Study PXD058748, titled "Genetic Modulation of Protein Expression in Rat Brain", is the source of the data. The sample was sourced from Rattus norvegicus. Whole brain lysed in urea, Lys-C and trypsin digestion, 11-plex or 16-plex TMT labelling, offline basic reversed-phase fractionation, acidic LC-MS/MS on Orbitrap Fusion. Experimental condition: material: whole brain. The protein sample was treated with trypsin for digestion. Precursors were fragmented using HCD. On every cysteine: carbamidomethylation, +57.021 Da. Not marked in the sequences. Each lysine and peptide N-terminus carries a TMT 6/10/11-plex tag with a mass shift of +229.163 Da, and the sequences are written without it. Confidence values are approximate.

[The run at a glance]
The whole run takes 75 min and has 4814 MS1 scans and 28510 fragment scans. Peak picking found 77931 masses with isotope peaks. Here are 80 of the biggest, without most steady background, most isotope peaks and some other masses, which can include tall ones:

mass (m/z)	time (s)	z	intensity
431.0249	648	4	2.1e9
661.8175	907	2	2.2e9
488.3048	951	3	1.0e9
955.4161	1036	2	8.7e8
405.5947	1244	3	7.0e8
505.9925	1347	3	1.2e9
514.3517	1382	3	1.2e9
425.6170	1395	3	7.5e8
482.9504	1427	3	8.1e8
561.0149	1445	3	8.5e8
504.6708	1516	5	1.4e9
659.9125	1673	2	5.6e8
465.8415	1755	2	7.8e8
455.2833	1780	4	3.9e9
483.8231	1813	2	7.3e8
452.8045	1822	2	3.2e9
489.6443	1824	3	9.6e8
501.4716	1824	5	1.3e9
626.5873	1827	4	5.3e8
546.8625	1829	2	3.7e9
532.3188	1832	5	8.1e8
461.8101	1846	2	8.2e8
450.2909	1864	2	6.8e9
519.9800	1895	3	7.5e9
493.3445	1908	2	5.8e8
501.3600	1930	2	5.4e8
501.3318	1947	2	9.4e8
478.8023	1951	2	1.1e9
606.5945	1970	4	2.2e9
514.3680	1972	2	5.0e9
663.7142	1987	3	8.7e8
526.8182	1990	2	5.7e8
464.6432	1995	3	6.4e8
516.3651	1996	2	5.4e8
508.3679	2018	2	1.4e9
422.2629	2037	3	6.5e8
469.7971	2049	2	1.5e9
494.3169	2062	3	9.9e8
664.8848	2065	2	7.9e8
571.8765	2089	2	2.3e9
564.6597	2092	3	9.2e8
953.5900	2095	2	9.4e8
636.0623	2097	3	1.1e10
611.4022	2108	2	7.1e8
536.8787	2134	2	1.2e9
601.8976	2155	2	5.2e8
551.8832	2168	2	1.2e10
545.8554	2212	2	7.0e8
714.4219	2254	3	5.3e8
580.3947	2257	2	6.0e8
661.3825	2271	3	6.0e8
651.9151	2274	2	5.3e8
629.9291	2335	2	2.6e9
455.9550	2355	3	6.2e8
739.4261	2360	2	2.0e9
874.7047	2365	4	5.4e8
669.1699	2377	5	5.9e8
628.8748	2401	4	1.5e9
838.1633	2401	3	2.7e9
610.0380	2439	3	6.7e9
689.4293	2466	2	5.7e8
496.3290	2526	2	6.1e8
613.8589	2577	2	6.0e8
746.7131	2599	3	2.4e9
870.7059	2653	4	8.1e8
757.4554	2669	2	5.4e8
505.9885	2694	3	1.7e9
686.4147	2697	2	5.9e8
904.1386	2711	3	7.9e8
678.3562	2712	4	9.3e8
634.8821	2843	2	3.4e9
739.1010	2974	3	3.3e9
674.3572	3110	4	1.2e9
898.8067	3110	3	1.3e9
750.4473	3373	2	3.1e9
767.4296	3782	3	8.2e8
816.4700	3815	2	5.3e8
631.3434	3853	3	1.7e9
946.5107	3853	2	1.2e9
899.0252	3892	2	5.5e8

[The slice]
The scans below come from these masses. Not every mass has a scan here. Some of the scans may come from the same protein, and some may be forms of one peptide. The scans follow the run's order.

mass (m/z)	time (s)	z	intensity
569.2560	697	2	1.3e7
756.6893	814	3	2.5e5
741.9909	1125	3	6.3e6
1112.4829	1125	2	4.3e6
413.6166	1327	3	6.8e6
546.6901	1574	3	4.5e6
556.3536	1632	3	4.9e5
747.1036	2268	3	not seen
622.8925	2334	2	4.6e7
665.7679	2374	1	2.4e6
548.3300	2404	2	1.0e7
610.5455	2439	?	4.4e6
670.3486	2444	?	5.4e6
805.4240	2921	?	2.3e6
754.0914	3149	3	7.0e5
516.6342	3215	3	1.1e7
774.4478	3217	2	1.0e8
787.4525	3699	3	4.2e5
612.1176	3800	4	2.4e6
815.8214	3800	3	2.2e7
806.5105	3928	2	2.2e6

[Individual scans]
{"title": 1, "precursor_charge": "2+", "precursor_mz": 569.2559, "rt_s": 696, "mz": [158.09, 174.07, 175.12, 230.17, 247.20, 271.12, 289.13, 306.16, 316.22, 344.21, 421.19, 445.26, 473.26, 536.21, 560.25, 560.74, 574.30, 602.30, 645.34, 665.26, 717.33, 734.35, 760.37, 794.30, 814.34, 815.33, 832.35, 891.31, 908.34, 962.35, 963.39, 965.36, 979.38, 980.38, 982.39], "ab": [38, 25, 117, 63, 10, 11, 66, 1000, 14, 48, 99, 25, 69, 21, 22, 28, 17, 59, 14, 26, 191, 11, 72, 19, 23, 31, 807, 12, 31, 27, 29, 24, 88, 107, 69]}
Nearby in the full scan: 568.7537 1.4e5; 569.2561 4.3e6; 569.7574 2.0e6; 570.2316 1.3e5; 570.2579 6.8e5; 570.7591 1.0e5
Peak annotations: y1 at 175.12 | y2 at 306.16 | y3 at 421.19 | y4 at 536.21 | y5 at 665.26 | y6 at 794.30 | b1 at 344.21 | b2 at 473.26 | b3 at 602.30 | b4 at 717.33 | b5 at 832.35 | b6 at 963.39 | y1-NH3 at 158.09 | y2-NH3 at 289.13 | b5-H2O at 814.34 | b5-NH3 at 815.33 | a1 at 316.22 | a2 at 445.26 | a3 at 574.30 | parent-H2O++ at 560.25 | parent-NH3++ at 560.74 | cleaved tag at 230.17
Putative peptide: NEEDDMR (prob. 99%)

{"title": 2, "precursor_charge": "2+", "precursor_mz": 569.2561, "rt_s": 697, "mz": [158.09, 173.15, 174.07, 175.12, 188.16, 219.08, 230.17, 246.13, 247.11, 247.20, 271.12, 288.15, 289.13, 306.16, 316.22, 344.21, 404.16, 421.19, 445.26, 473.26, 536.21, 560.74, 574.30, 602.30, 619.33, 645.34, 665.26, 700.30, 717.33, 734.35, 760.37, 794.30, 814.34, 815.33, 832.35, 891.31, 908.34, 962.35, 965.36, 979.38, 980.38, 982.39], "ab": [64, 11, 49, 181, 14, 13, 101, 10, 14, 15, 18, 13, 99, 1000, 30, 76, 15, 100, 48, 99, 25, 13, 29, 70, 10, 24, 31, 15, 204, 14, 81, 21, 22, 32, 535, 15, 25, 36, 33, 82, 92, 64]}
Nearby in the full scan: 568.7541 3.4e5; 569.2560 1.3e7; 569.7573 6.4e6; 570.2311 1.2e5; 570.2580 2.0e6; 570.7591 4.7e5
Same precursor as scan 1 and at about the same time. Shared peaks include that scan's b4, b5, y1, y2, y3, y4, y5 and y6.
Peak annotations: y1 at 175.12 | y2 at 306.16 | y3 at 421.19 | y4 at 536.21 | y5 at 665.26 | y6 at 794.30 | b1 at 344.21 | b2 at 473.26 | b3 at 602.30 | b4 at 717.33 | b5 at 832.35 | y1-NH3 at 158.09 | y2-H2O at 288.15 | y2-NH3 at 289.13 | y3-NH3 at 404.16 | b4-NH3 at 700.30 | b5-H2O at 814.34 | b5-NH3 at 815.33 | a1 at 316.22 | a2 at 445.26 | a3 at 574.30 | parent-NH3++ at 560.74 | cleaved tag at 230.17
Putative peptide: NEEDDMR (prob. 99%)

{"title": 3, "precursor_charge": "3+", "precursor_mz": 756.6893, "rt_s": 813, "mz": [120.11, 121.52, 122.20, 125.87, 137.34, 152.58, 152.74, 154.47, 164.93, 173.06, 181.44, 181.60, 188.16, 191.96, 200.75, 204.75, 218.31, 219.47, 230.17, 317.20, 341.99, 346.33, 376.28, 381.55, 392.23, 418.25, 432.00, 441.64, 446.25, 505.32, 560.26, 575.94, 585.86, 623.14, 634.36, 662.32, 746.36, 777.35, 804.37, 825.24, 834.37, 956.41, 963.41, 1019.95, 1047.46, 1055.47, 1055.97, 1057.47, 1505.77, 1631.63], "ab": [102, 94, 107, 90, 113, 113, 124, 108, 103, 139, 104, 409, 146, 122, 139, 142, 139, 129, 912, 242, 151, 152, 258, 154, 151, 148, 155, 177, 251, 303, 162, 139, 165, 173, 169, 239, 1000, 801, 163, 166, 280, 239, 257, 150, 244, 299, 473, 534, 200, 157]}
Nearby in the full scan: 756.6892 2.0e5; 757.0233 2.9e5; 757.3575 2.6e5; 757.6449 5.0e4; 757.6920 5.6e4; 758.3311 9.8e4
Peak annotations: y1 at 376.28 | y2 at 505.32 | y3 at 634.36 | y10++ at 746.36 | b1 at 317.20 | b2 at 446.25 | b4 at 662.32 | b5 at 777.35 | b6 at 834.37 | b7 at 963.41 | b8++ at 560.26 | a2 at 418.25 | cleaved tag at 230.17
Putative peptide: SESEDGEREQEEEEK (prob. 99%)

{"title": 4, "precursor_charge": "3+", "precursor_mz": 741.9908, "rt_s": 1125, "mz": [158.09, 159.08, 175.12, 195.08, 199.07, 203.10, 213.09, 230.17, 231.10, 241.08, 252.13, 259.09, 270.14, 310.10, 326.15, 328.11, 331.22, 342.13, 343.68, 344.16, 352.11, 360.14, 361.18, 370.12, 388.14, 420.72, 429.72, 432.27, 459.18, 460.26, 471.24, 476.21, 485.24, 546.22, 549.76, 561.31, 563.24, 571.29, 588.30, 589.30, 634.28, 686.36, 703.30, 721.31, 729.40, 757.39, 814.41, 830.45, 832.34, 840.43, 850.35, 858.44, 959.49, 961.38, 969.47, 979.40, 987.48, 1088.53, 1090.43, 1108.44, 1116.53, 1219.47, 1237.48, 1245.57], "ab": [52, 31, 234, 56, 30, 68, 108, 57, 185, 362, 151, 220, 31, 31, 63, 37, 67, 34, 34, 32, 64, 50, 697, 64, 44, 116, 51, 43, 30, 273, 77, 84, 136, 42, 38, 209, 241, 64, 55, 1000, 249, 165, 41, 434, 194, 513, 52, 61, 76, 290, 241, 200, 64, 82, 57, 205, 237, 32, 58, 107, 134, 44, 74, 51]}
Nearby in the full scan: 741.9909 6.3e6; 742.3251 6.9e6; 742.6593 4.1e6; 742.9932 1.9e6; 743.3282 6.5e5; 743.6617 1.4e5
Peak annotations: y1 at 175.12 | y3 at 361.18 | y4 at 476.21 | y5 at 563.24 | y6 at 634.28 | y7 at 721.31 | y8 at 850.35 | y9 at 979.40 | y10 at 1108.44 | y11 at 1237.48 | b1 at 331.22 | b2 at 460.26 | b3 at 589.30 | b4 at 686.36 | b5 at 757.39 | b6 at 858.44 | b7 at 987.48 | b8 at 1116.53 | b9 at 1245.57 | y1-NH3 at 158.09 | y3-NH3 at 344.16 | y4-NH3 at 459.18 | y5-NH3 at 546.22 | y7-H2O at 703.30 | y8-H2O at 832.34 | y9-H2O at 961.38 | y10-H2O at 1090.43 | y11-H2O at 1219.47 | b3-H2O at 571.29 | b6-H2O at 840.43 | b7-H2O at 969.47 | a2 at 432.27 | a3 at 561.31 | a5 at 729.40 | a6 at 830.45 | a7 at 959.49 | a8 at 1088.53 | internal SA at 159.08 | internal TE-CO at 203.10 | internal TE-H2O at 213.09 | internal TE at 231.10 | internal EE-H2O at 241.08 | internal PAT-H2O at 252.13 | internal EE at 259.09 | internal PAT at 270.14 | internal TEE-H2O at 342.13 | internal TEE at 360.14 | internal EEE-H2O at 370.12 | internal EEE at 388.14 | cleaved tag at 230.17
Putative peptide: TEEPATEEEEESASDGER (prob. 99%)

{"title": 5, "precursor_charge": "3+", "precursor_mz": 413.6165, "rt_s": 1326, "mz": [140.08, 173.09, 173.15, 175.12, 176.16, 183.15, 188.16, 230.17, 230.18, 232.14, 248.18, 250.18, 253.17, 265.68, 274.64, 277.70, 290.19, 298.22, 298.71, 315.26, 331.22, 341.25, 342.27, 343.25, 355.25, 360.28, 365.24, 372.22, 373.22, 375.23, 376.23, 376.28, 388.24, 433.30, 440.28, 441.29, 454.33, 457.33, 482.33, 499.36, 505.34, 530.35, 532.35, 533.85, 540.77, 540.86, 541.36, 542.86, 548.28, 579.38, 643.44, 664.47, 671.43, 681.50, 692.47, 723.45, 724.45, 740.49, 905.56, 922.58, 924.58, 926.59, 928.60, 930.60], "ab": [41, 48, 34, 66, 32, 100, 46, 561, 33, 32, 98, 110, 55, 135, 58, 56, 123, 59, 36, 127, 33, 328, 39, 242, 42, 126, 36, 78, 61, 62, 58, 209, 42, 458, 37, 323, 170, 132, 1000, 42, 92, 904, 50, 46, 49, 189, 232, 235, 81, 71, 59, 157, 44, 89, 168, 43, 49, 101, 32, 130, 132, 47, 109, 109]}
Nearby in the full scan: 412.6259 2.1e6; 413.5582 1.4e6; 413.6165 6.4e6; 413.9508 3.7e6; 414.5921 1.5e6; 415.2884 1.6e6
Peak annotations: y1 at 376.28 | y2 at 433.30 | y3 at 530.35 | y3++ at 265.68 | y4 at 643.44 | y5 at 740.49 | b1 at 343.25 | b2 at 499.36 | b2++ at 250.18 | b3++ at 298.71 | b4++ at 355.25 | y6-NH3++ at 440.28 | b2-NH3 at 482.33 | b3-NH3 at 579.38 | b3-NH3++ at 290.19 | b4-NH3 at 692.47 | a1 at 315.26 | cleaved tag at 230.17
Putative peptide: LRPLPGK (prob. 99%)

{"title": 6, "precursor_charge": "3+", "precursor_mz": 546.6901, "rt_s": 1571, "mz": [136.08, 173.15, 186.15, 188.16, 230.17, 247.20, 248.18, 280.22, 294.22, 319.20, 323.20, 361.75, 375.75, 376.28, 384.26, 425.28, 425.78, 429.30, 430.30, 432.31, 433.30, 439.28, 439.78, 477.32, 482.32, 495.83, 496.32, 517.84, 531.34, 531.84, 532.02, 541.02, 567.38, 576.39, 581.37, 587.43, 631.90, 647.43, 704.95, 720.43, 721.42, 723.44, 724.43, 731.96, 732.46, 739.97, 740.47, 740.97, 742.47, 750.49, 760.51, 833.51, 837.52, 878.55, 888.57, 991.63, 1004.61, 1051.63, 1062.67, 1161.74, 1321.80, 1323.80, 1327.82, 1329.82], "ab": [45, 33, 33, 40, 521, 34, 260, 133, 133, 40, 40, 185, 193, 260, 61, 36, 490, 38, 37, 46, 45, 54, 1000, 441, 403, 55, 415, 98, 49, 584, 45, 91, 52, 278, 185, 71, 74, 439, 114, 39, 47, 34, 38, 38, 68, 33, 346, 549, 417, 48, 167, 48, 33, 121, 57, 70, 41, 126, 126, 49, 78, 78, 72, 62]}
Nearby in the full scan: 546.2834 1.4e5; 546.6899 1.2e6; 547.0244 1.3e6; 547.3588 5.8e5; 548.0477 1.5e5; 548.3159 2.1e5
Peak annotations: y1 at 376.28 | y2 at 477.32 | y3 at 576.39 | y4 at 647.43 | y5 at 760.51 | y6 at 888.57 | y7 at 1051.63 | b1 at 587.43 | b1++ at 294.22 | b2 at 750.49 | b2++ at 375.75 | b3 at 878.55 | b3++ at 439.78 | b4 at 991.63 | b4++ at 496.32 | b5 at 1062.67 | b5++ at 531.84 | b6 at 1161.74 | b6++ at 581.37 | b7++ at 631.90 | parent-NH3+++ at 541.02 | immonium Y at 136.08 | cleaved tag at 230.17
Putative peptide: KYQIAVTK (prob. 80%); alternatively KYQLAVTK (prob. 15%)
These differ only by I and L, which have the same mass.

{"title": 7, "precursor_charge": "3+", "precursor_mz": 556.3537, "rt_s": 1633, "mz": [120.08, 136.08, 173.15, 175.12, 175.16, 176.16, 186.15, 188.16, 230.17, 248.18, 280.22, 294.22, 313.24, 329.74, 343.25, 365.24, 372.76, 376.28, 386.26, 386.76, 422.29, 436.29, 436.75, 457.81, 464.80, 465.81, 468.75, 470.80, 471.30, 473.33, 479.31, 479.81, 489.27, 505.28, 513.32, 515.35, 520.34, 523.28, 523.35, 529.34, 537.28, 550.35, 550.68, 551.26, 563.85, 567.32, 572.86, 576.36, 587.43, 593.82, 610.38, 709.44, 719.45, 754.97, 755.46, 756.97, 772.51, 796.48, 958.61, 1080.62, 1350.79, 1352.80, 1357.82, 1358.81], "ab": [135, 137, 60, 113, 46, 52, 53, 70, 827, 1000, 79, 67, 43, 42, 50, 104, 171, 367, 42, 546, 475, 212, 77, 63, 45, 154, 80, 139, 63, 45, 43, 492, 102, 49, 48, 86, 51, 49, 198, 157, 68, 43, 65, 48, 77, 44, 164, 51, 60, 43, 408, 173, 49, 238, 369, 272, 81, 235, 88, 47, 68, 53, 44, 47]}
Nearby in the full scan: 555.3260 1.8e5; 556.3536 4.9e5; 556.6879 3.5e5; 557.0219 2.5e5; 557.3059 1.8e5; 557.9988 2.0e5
Peak annotations: y1 at 376.28 | y2 at 523.35 | y3 at 610.38 | y4 at 709.44 | y5 at 796.48 | y8 at 1080.62 | b1 at 587.43 | b1++ at 294.22 | b2++ at 329.74 | b3 at 772.51 | b3++ at 386.76 | b4++ at 436.29 | b5 at 958.61 | b5++ at 479.81 | b6++ at 529.34 | b7++ at 572.86 | b5-H2O++ at 470.80 | b5-NH3++ at 471.30 | b6-H2O++ at 520.34 | b7-H2O++ at 563.85 | parent-H2O+++ at 550.35 | parent-NH3+++ at 550.68 | immonium F at 120.08 | cleaved tag at 230.17
Putative peptide: KANVSVSFK (prob. 99%)

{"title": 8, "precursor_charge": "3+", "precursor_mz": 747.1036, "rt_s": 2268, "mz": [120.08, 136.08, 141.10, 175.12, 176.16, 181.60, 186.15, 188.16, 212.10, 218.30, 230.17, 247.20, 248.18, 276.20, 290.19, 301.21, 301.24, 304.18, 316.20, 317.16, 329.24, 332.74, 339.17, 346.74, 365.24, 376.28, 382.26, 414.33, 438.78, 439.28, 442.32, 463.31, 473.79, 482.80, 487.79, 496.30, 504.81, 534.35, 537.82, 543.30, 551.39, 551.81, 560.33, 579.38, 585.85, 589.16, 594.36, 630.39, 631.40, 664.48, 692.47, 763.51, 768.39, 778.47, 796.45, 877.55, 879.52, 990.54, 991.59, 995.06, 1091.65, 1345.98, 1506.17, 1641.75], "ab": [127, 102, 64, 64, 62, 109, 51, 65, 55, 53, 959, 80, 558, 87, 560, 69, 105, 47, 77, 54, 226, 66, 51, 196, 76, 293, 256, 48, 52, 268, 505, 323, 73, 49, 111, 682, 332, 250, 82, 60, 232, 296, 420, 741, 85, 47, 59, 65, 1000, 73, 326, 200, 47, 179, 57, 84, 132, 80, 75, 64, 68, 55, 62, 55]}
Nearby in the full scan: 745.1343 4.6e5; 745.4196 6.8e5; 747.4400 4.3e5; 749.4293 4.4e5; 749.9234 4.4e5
Peak annotations: y1 at 376.28 | y2 at 463.31 | y3 at 534.35 | y4 at 631.40 | y4++ at 316.20 | y5 at 778.47 | y6 at 879.52 | b1 at 329.24 | b2 at 442.32 | b3 at 579.38 | b3++ at 290.19 | b4 at 692.47 | b4++ at 346.74 | b5 at 763.51 | b5++ at 382.26 | b6 at 877.55 | b6++ at 439.28 | b7 at 991.59 | b7++ at 496.30 | b8++ at 560.33 | y7-NH3 at 990.54 | b7-NH3++ at 487.79 | b8-NH3++ at 551.81 | b12-NH3++ at 796.45 | a1 at 301.24 | a2 at 414.33 | a3 at 551.39 | a4 at 664.48 | immonium F at 120.08 | cleaved tag at 230.17
Putative peptide: VLHLANNQLQTFPASK (prob. 99%)

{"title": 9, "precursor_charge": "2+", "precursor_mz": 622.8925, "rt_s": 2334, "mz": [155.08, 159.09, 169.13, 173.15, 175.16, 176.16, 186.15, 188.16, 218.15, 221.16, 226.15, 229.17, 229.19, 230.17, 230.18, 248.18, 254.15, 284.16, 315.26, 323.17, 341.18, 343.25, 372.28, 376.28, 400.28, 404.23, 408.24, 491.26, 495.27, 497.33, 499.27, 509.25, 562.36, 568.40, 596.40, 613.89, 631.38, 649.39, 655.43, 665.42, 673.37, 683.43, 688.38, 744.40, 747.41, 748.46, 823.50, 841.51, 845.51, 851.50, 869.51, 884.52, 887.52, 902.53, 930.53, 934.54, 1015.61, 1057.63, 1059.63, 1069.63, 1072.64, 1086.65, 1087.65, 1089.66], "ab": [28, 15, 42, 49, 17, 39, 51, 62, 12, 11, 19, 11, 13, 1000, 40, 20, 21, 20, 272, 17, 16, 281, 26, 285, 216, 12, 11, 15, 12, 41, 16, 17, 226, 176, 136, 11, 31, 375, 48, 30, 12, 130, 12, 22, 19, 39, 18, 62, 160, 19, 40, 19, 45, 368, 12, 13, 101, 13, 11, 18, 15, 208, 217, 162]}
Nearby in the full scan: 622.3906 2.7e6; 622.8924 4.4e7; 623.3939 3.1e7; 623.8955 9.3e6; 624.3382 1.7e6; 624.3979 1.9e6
Peak annotations: y1 at 376.28 | y2 at 562.36 | y3 at 649.39 | y4 at 748.46 | y5 at 845.51 | y6 at 902.53 | b1 at 343.25 | b2 at 400.28 | b3 at 497.33 | b4 at 596.40 | b5 at 683.43 | b6 at 869.51 | y3-H2O at 631.38 | y6-H2O at 884.52 | b5-H2O at 665.42 | b6-H2O at 851.50 | a1 at 315.26 | a2 at 372.28 | a4 at 568.40 | a5 at 655.43 | a6 at 841.51 | parent-H2O++ at 613.89 | internal GP at 155.08 | internal GPV at 254.15 | internal PVS at 284.16 | internal GPVS at 341.18 | immonium W at 159.09 | cleaved tag at 230.17
Putative peptide: LGPVSWK (prob. 99%)

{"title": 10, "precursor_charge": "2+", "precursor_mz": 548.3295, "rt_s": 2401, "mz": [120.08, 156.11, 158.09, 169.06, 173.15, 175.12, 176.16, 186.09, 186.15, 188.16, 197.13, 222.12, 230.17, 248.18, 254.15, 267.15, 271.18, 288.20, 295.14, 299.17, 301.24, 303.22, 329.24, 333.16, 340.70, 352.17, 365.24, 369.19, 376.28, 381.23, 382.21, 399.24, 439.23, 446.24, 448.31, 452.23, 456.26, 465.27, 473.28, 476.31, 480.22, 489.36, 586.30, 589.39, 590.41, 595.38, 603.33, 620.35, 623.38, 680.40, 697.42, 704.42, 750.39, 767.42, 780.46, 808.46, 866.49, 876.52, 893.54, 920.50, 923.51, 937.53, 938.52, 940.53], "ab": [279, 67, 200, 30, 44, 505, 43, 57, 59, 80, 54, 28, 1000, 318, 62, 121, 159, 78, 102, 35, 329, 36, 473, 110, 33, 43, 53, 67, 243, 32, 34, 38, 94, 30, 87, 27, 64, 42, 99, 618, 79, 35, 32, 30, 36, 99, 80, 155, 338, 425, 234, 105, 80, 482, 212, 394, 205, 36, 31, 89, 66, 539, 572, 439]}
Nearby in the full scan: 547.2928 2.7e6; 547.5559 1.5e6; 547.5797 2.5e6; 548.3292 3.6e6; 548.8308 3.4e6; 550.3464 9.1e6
Peak annotations: y1 at 175.12 | y2 at 288.20 | y4 at 473.28 | y5 at 620.35 | y6 at 767.42 | b1 at 329.24 | b2 at 476.31 | b3 at 623.38 | b4 at 680.40 | b5 at 808.46 | y1-NH3 at 158.09 | y2-NH3 at 271.18 | y3-NH3 at 399.24 | y4-NH3 at 456.26 | y5-NH3 at 603.33 | y6-NH3 at 750.39 | a1 at 301.24 | a2 at 448.31 | a3 at 595.38 | a5 at 780.46 | internal GQ at 186.09 | internal FF-CO at 267.15 | internal FF at 295.14 | internal GQL at 299.17 | internal FGQ at 333.16 | internal FFG at 352.17 | internal FGQL at 446.24 | internal FFGQ at 480.22 | immonium F at 120.08 | cleaved tag at 230.17
Putative peptide: VFFGQLR (prob. 99%)

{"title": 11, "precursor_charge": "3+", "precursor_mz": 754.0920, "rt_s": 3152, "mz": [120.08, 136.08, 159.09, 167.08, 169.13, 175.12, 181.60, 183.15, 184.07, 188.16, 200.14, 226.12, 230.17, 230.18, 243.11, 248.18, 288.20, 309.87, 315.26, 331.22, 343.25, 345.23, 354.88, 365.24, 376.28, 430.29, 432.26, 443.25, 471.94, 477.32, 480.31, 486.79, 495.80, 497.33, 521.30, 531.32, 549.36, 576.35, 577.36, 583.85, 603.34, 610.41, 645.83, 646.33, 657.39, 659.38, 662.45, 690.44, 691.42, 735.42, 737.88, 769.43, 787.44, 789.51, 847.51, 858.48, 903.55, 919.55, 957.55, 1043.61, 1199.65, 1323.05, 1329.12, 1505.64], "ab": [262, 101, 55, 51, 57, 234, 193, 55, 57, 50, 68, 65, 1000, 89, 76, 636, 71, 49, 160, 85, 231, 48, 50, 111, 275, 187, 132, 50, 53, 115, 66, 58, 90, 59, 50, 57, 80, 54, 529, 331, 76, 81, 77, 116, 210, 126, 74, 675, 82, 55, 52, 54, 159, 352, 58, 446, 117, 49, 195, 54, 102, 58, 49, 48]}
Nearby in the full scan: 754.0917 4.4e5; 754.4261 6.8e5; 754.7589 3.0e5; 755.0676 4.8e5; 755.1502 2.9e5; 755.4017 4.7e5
Peak annotations: y1 at 175.12 | y3 at 345.23 | y4 at 432.26 | y5 at 531.32 | y6 at 659.38 | y7 at 787.44 | y8 at 858.48 | y9 at 957.55 | y11 at 1199.65 | b1 at 331.22 | b2 at 430.29 | b3 at 577.36 | b4 at 690.44 | b5 at 789.51 | b6 at 903.55 | y7-H2O at 769.43 | b8-H2O at 1043.61 | a3 at 549.36 | a4 at 662.45 | internal NQ at 243.11 | immonium F at 120.08 | cleaved tag at 230.17
Putative peptide: TVFLVNSANQVAQQVSAVR (prob. 99%)

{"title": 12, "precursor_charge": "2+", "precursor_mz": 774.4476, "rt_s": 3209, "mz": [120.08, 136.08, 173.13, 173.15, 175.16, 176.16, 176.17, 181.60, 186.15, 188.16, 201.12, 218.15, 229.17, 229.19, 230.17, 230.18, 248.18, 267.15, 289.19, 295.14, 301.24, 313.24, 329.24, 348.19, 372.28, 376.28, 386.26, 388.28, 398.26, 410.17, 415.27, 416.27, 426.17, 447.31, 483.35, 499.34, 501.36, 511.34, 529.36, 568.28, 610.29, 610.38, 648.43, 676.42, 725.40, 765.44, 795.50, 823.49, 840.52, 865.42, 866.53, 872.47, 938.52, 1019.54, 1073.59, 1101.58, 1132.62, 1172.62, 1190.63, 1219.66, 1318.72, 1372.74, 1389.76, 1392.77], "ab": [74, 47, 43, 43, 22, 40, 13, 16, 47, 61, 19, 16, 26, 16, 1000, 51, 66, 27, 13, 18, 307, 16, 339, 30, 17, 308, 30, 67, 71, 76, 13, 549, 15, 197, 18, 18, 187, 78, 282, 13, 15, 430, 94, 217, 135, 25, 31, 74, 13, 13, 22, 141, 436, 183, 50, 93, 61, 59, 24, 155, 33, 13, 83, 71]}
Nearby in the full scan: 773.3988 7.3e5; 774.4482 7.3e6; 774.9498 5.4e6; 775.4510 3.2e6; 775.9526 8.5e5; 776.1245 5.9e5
Peak annotations: y1 at 376.28 | y2 at 447.31 | y3 at 610.38 | y4 at 725.40 | y5 at 872.47 | y6 at 1019.54 | y7 at 1132.62 | y8 at 1219.66 | b1 at 329.24 | b2 at 416.27 | b3 at 529.36 | b4 at 676.42 | b5 at 823.49 | b6 at 938.52 | b7 at 1101.58 | b8 at 1172.62 | b2-H2O at 398.26 | b3-H2O at 511.34 | a1 at 301.24 | a2 at 388.28 | a3 at 501.36 | a4 at 648.43 | a5 at 795.50 | a7 at 1073.59 | parent-H2O++ at 765.44 | internal SI-CO at 173.13 | internal SI at 201.12 | internal FF-CO at 267.15 | internal FF at 295.14 | internal SIF at 348.19 | internal FFD at 410.17 | internal FDY at 426.17 | immonium F at 120.08 | immonium Y at 136.08 | cleaved tag at 230.17
Putative peptide: VSIFFDYAK (prob. 99%)

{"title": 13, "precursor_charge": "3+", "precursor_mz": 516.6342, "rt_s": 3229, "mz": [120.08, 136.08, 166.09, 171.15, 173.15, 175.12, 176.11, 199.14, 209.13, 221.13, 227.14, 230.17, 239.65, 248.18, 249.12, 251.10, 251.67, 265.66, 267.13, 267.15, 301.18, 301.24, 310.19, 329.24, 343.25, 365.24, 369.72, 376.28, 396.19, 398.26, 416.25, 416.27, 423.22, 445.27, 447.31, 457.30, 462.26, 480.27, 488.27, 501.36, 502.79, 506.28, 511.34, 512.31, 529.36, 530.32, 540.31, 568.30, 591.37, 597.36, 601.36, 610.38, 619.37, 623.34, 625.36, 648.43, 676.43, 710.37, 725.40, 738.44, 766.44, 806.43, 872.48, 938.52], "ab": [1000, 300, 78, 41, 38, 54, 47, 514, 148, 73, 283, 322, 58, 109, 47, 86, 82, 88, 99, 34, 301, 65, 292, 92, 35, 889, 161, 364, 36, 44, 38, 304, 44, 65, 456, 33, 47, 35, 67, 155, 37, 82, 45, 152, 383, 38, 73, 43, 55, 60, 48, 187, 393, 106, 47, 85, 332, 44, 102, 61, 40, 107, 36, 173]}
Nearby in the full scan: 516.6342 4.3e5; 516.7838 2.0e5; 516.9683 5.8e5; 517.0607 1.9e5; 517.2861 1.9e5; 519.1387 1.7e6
Same neutral mass as scan 12, at another charge and at about the same time. Shared peaks include that scan's b3, b4, b6, y1, y2, y3, y4 and y5.
Peak annotations: y1 at 376.28 | y2 at 447.31 | y3 at 610.38 | y4 at 725.40 | y5 at 872.48 | b1 at 329.24 | b2 at 416.27 | b3 at 529.36 | b4 at 676.43 | b6 at 938.52 | b2-H2O at 398.26 | b3-H2O at 511.34 | a1 at 301.24 | a3 at 501.36 | a4 at 648.43 | immonium F at 120.08 | immonium Y at 136.08 | cleaved tag at 230.17
Putative peptide: VSIFFDYAK (prob. 99%)

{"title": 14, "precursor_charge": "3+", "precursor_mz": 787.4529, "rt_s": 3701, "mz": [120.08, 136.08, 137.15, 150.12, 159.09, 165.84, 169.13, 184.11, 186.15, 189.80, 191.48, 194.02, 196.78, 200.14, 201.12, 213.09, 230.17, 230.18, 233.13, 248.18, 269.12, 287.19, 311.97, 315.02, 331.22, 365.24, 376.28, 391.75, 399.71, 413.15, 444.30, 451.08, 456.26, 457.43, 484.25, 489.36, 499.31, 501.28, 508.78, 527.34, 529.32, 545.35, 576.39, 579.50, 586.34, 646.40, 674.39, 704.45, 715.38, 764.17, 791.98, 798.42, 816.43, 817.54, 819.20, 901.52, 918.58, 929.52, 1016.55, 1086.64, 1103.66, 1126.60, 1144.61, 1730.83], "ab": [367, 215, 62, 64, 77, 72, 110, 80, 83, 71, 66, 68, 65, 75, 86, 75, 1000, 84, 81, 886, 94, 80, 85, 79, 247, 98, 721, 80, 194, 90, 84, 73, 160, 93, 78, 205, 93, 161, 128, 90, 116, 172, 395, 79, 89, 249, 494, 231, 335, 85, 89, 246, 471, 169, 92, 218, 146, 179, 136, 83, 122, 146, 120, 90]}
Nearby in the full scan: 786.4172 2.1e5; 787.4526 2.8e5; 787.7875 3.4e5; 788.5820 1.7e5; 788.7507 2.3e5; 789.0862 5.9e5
Peak annotations: y1 at 376.28 | y2 at 489.36 | y3 at 576.39 | y4 at 704.45 | y5 at 817.54 | y6 at 918.58 | y8 at 1103.66 | b1 at 331.22 | b3 at 499.31 | b4 at 586.34 | b5 at 715.38 | b6 at 816.43 | b7 at 929.52 | b8 at 1016.55 | b9 at 1144.61 | y8-NH3 at 1086.64 | b6-H2O at 798.42 | b9-H2O at 1126.60 | a7 at 901.52 | cleaved tag at 230.17
Putative peptide: TPASETLSQLGQTLQSLK (prob. 99%)

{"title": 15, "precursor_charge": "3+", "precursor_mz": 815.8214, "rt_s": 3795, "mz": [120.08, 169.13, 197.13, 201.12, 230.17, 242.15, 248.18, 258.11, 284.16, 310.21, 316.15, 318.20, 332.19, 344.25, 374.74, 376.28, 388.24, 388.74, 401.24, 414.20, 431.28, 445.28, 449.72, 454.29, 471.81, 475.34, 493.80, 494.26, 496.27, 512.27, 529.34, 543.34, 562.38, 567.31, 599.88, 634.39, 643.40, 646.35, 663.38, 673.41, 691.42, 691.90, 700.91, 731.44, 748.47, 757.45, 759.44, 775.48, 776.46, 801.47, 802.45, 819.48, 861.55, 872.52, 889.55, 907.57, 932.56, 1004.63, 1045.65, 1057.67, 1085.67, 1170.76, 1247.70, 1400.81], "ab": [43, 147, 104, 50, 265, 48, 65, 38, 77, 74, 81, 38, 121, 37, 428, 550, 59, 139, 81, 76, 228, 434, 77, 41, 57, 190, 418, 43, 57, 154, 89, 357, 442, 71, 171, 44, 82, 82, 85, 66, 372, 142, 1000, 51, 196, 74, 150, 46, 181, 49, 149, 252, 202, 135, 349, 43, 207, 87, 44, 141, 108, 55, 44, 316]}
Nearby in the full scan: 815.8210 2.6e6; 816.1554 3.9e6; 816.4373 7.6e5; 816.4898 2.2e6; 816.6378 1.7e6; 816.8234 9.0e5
Peak annotations: y1 at 376.28 | y2 at 475.34 | y3 at 562.38 | y4 at 691.42 | y5 at 819.48 | y6 at 932.56 | y7 at 1045.65 | y9 at 1247.70 | b3 at 663.38 | b3++ at 332.19 | b4 at 776.46 | b4++ at 388.74 | b5 at 889.55 | b5++ at 445.28 | b6++ at 493.80 | b7 at 1085.67 | b7++ at 543.34 | b8++ at 599.88 | b9++ at 643.40 | b10 at 1400.81 | b10++ at 700.91 | b11++ at 757.45 | y4-H2O at 673.41 | y5-H2O at 801.47 | y5-NH3 at 802.45 | y5-H2O++ at 401.24 | b3-NH3 at 646.35 | b4-NH3 at 759.44 | b5-NH3 at 872.52 | b9-H2O++ at 634.39 | b10-H2O++ at 691.90 | a4 at 748.47 | a5 at 861.55 | a7 at 1057.67 | internal PV-CO at 169.13 | internal PV at 197.13 | internal LS at 201.12 | internal LQ at 242.15 | internal QE at 258.11 | internal IPV at 310.21 | internal LSD at 316.15 | internal PVLSD at 512.27 | cleaved tag at 230.17
Putative peptide: RYNIIPVLSDILQESVK (prob. 99%)

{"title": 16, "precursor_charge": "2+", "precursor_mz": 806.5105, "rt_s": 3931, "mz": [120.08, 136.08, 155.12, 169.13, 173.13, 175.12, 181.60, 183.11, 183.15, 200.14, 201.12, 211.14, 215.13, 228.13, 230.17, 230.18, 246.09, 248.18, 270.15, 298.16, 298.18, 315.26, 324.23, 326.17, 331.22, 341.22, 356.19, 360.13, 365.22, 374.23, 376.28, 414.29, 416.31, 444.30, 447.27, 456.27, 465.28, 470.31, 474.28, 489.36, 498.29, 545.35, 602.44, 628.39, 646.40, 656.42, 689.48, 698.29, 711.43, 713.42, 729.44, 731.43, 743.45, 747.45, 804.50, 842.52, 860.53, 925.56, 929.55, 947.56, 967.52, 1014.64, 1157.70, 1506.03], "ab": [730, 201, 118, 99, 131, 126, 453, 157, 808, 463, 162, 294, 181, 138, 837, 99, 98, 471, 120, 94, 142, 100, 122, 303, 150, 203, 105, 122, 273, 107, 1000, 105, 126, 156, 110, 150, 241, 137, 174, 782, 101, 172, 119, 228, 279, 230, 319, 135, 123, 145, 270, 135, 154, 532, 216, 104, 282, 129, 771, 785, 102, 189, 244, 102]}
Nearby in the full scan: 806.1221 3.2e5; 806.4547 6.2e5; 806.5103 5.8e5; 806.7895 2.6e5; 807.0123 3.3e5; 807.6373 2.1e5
Peak annotations: b1 at 331.22 | b2 at 444.30 | b3 at 545.35 | b4 at 646.40 | b5 at 747.45 | b6 at 860.53 | b7 at 947.56 | b9 at 1157.70 | y2-H2O at 211.14 | y3-H2O at 324.23 | b4-H2O at 628.39 | b5-H2O at 729.44 | b6-H2O at 842.52 | b7-H2O at 929.55 | a2 at 416.31 | internal ISP at 298.18 | cleaved tag at 230.17
Putative peptide: TITTTISPLLLIP (prob. 99%)

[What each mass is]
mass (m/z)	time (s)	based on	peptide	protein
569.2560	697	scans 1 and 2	NEEDDMR	Nucb1
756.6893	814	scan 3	SESEDGEREQEEEEK	Ptprg
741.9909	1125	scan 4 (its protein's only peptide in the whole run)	TEEPATEEEEESASDGER	Strip2 (rests on one peptide)
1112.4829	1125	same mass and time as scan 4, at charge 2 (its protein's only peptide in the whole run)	TEEPATEEEEESASDGER	Strip2 (rests on one peptide)
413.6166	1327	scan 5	LRPLPGK	Ptprg
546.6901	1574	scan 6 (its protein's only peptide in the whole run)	KYQIAVTK (I or L uncertain)	Smc1a (rests on one peptide)
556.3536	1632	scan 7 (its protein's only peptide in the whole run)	KANVSVSFK	Parp14 (rests on one peptide)
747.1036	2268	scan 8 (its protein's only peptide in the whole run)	VLHLANNQLQTFPASK	Phlpp2 (rests on one peptide)
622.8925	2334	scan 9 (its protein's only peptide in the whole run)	LGPVSWK	Sco1 (rests on one peptide)
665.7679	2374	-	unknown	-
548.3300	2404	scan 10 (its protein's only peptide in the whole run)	VFFGQLR	Syvn1 (rests on one peptide)
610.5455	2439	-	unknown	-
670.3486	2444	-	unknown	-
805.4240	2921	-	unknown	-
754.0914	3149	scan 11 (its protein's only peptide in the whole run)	TVFLVNSANQVAQQVSAVR	Dicer1 (rests on one peptide)
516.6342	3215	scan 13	VSIFFDYAK	Atp6v1h
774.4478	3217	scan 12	VSIFFDYAK	Atp6v1h
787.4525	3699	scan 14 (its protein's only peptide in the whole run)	TPASETLSQLGQTLQSLK	Nptx1 (rests on one peptide)
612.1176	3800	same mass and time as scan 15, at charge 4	RYNIIPVLSDILQESVK	Atp6v1h
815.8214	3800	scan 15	RYNIIPVLSDILQESVK	Atp6v1h
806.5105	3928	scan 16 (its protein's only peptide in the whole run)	TITTTISPLLLIP	Alox5ap (rests on one peptide)

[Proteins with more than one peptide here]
- Scans 3 and 5: 2 peptides of Receptor-type tyrosine-protein phosphatase gamma (Ptprg, F1LP13). These scans cover residues 586-600 and 890-896 of its 1442 residues.
- Scans 12, 13 and 15: 2 peptides of V-type proton ATPase subunit H (Atp6v1h, A0A8I6ACJ2). These scans cover residues 108-116 and 244-260 of its 485 residues.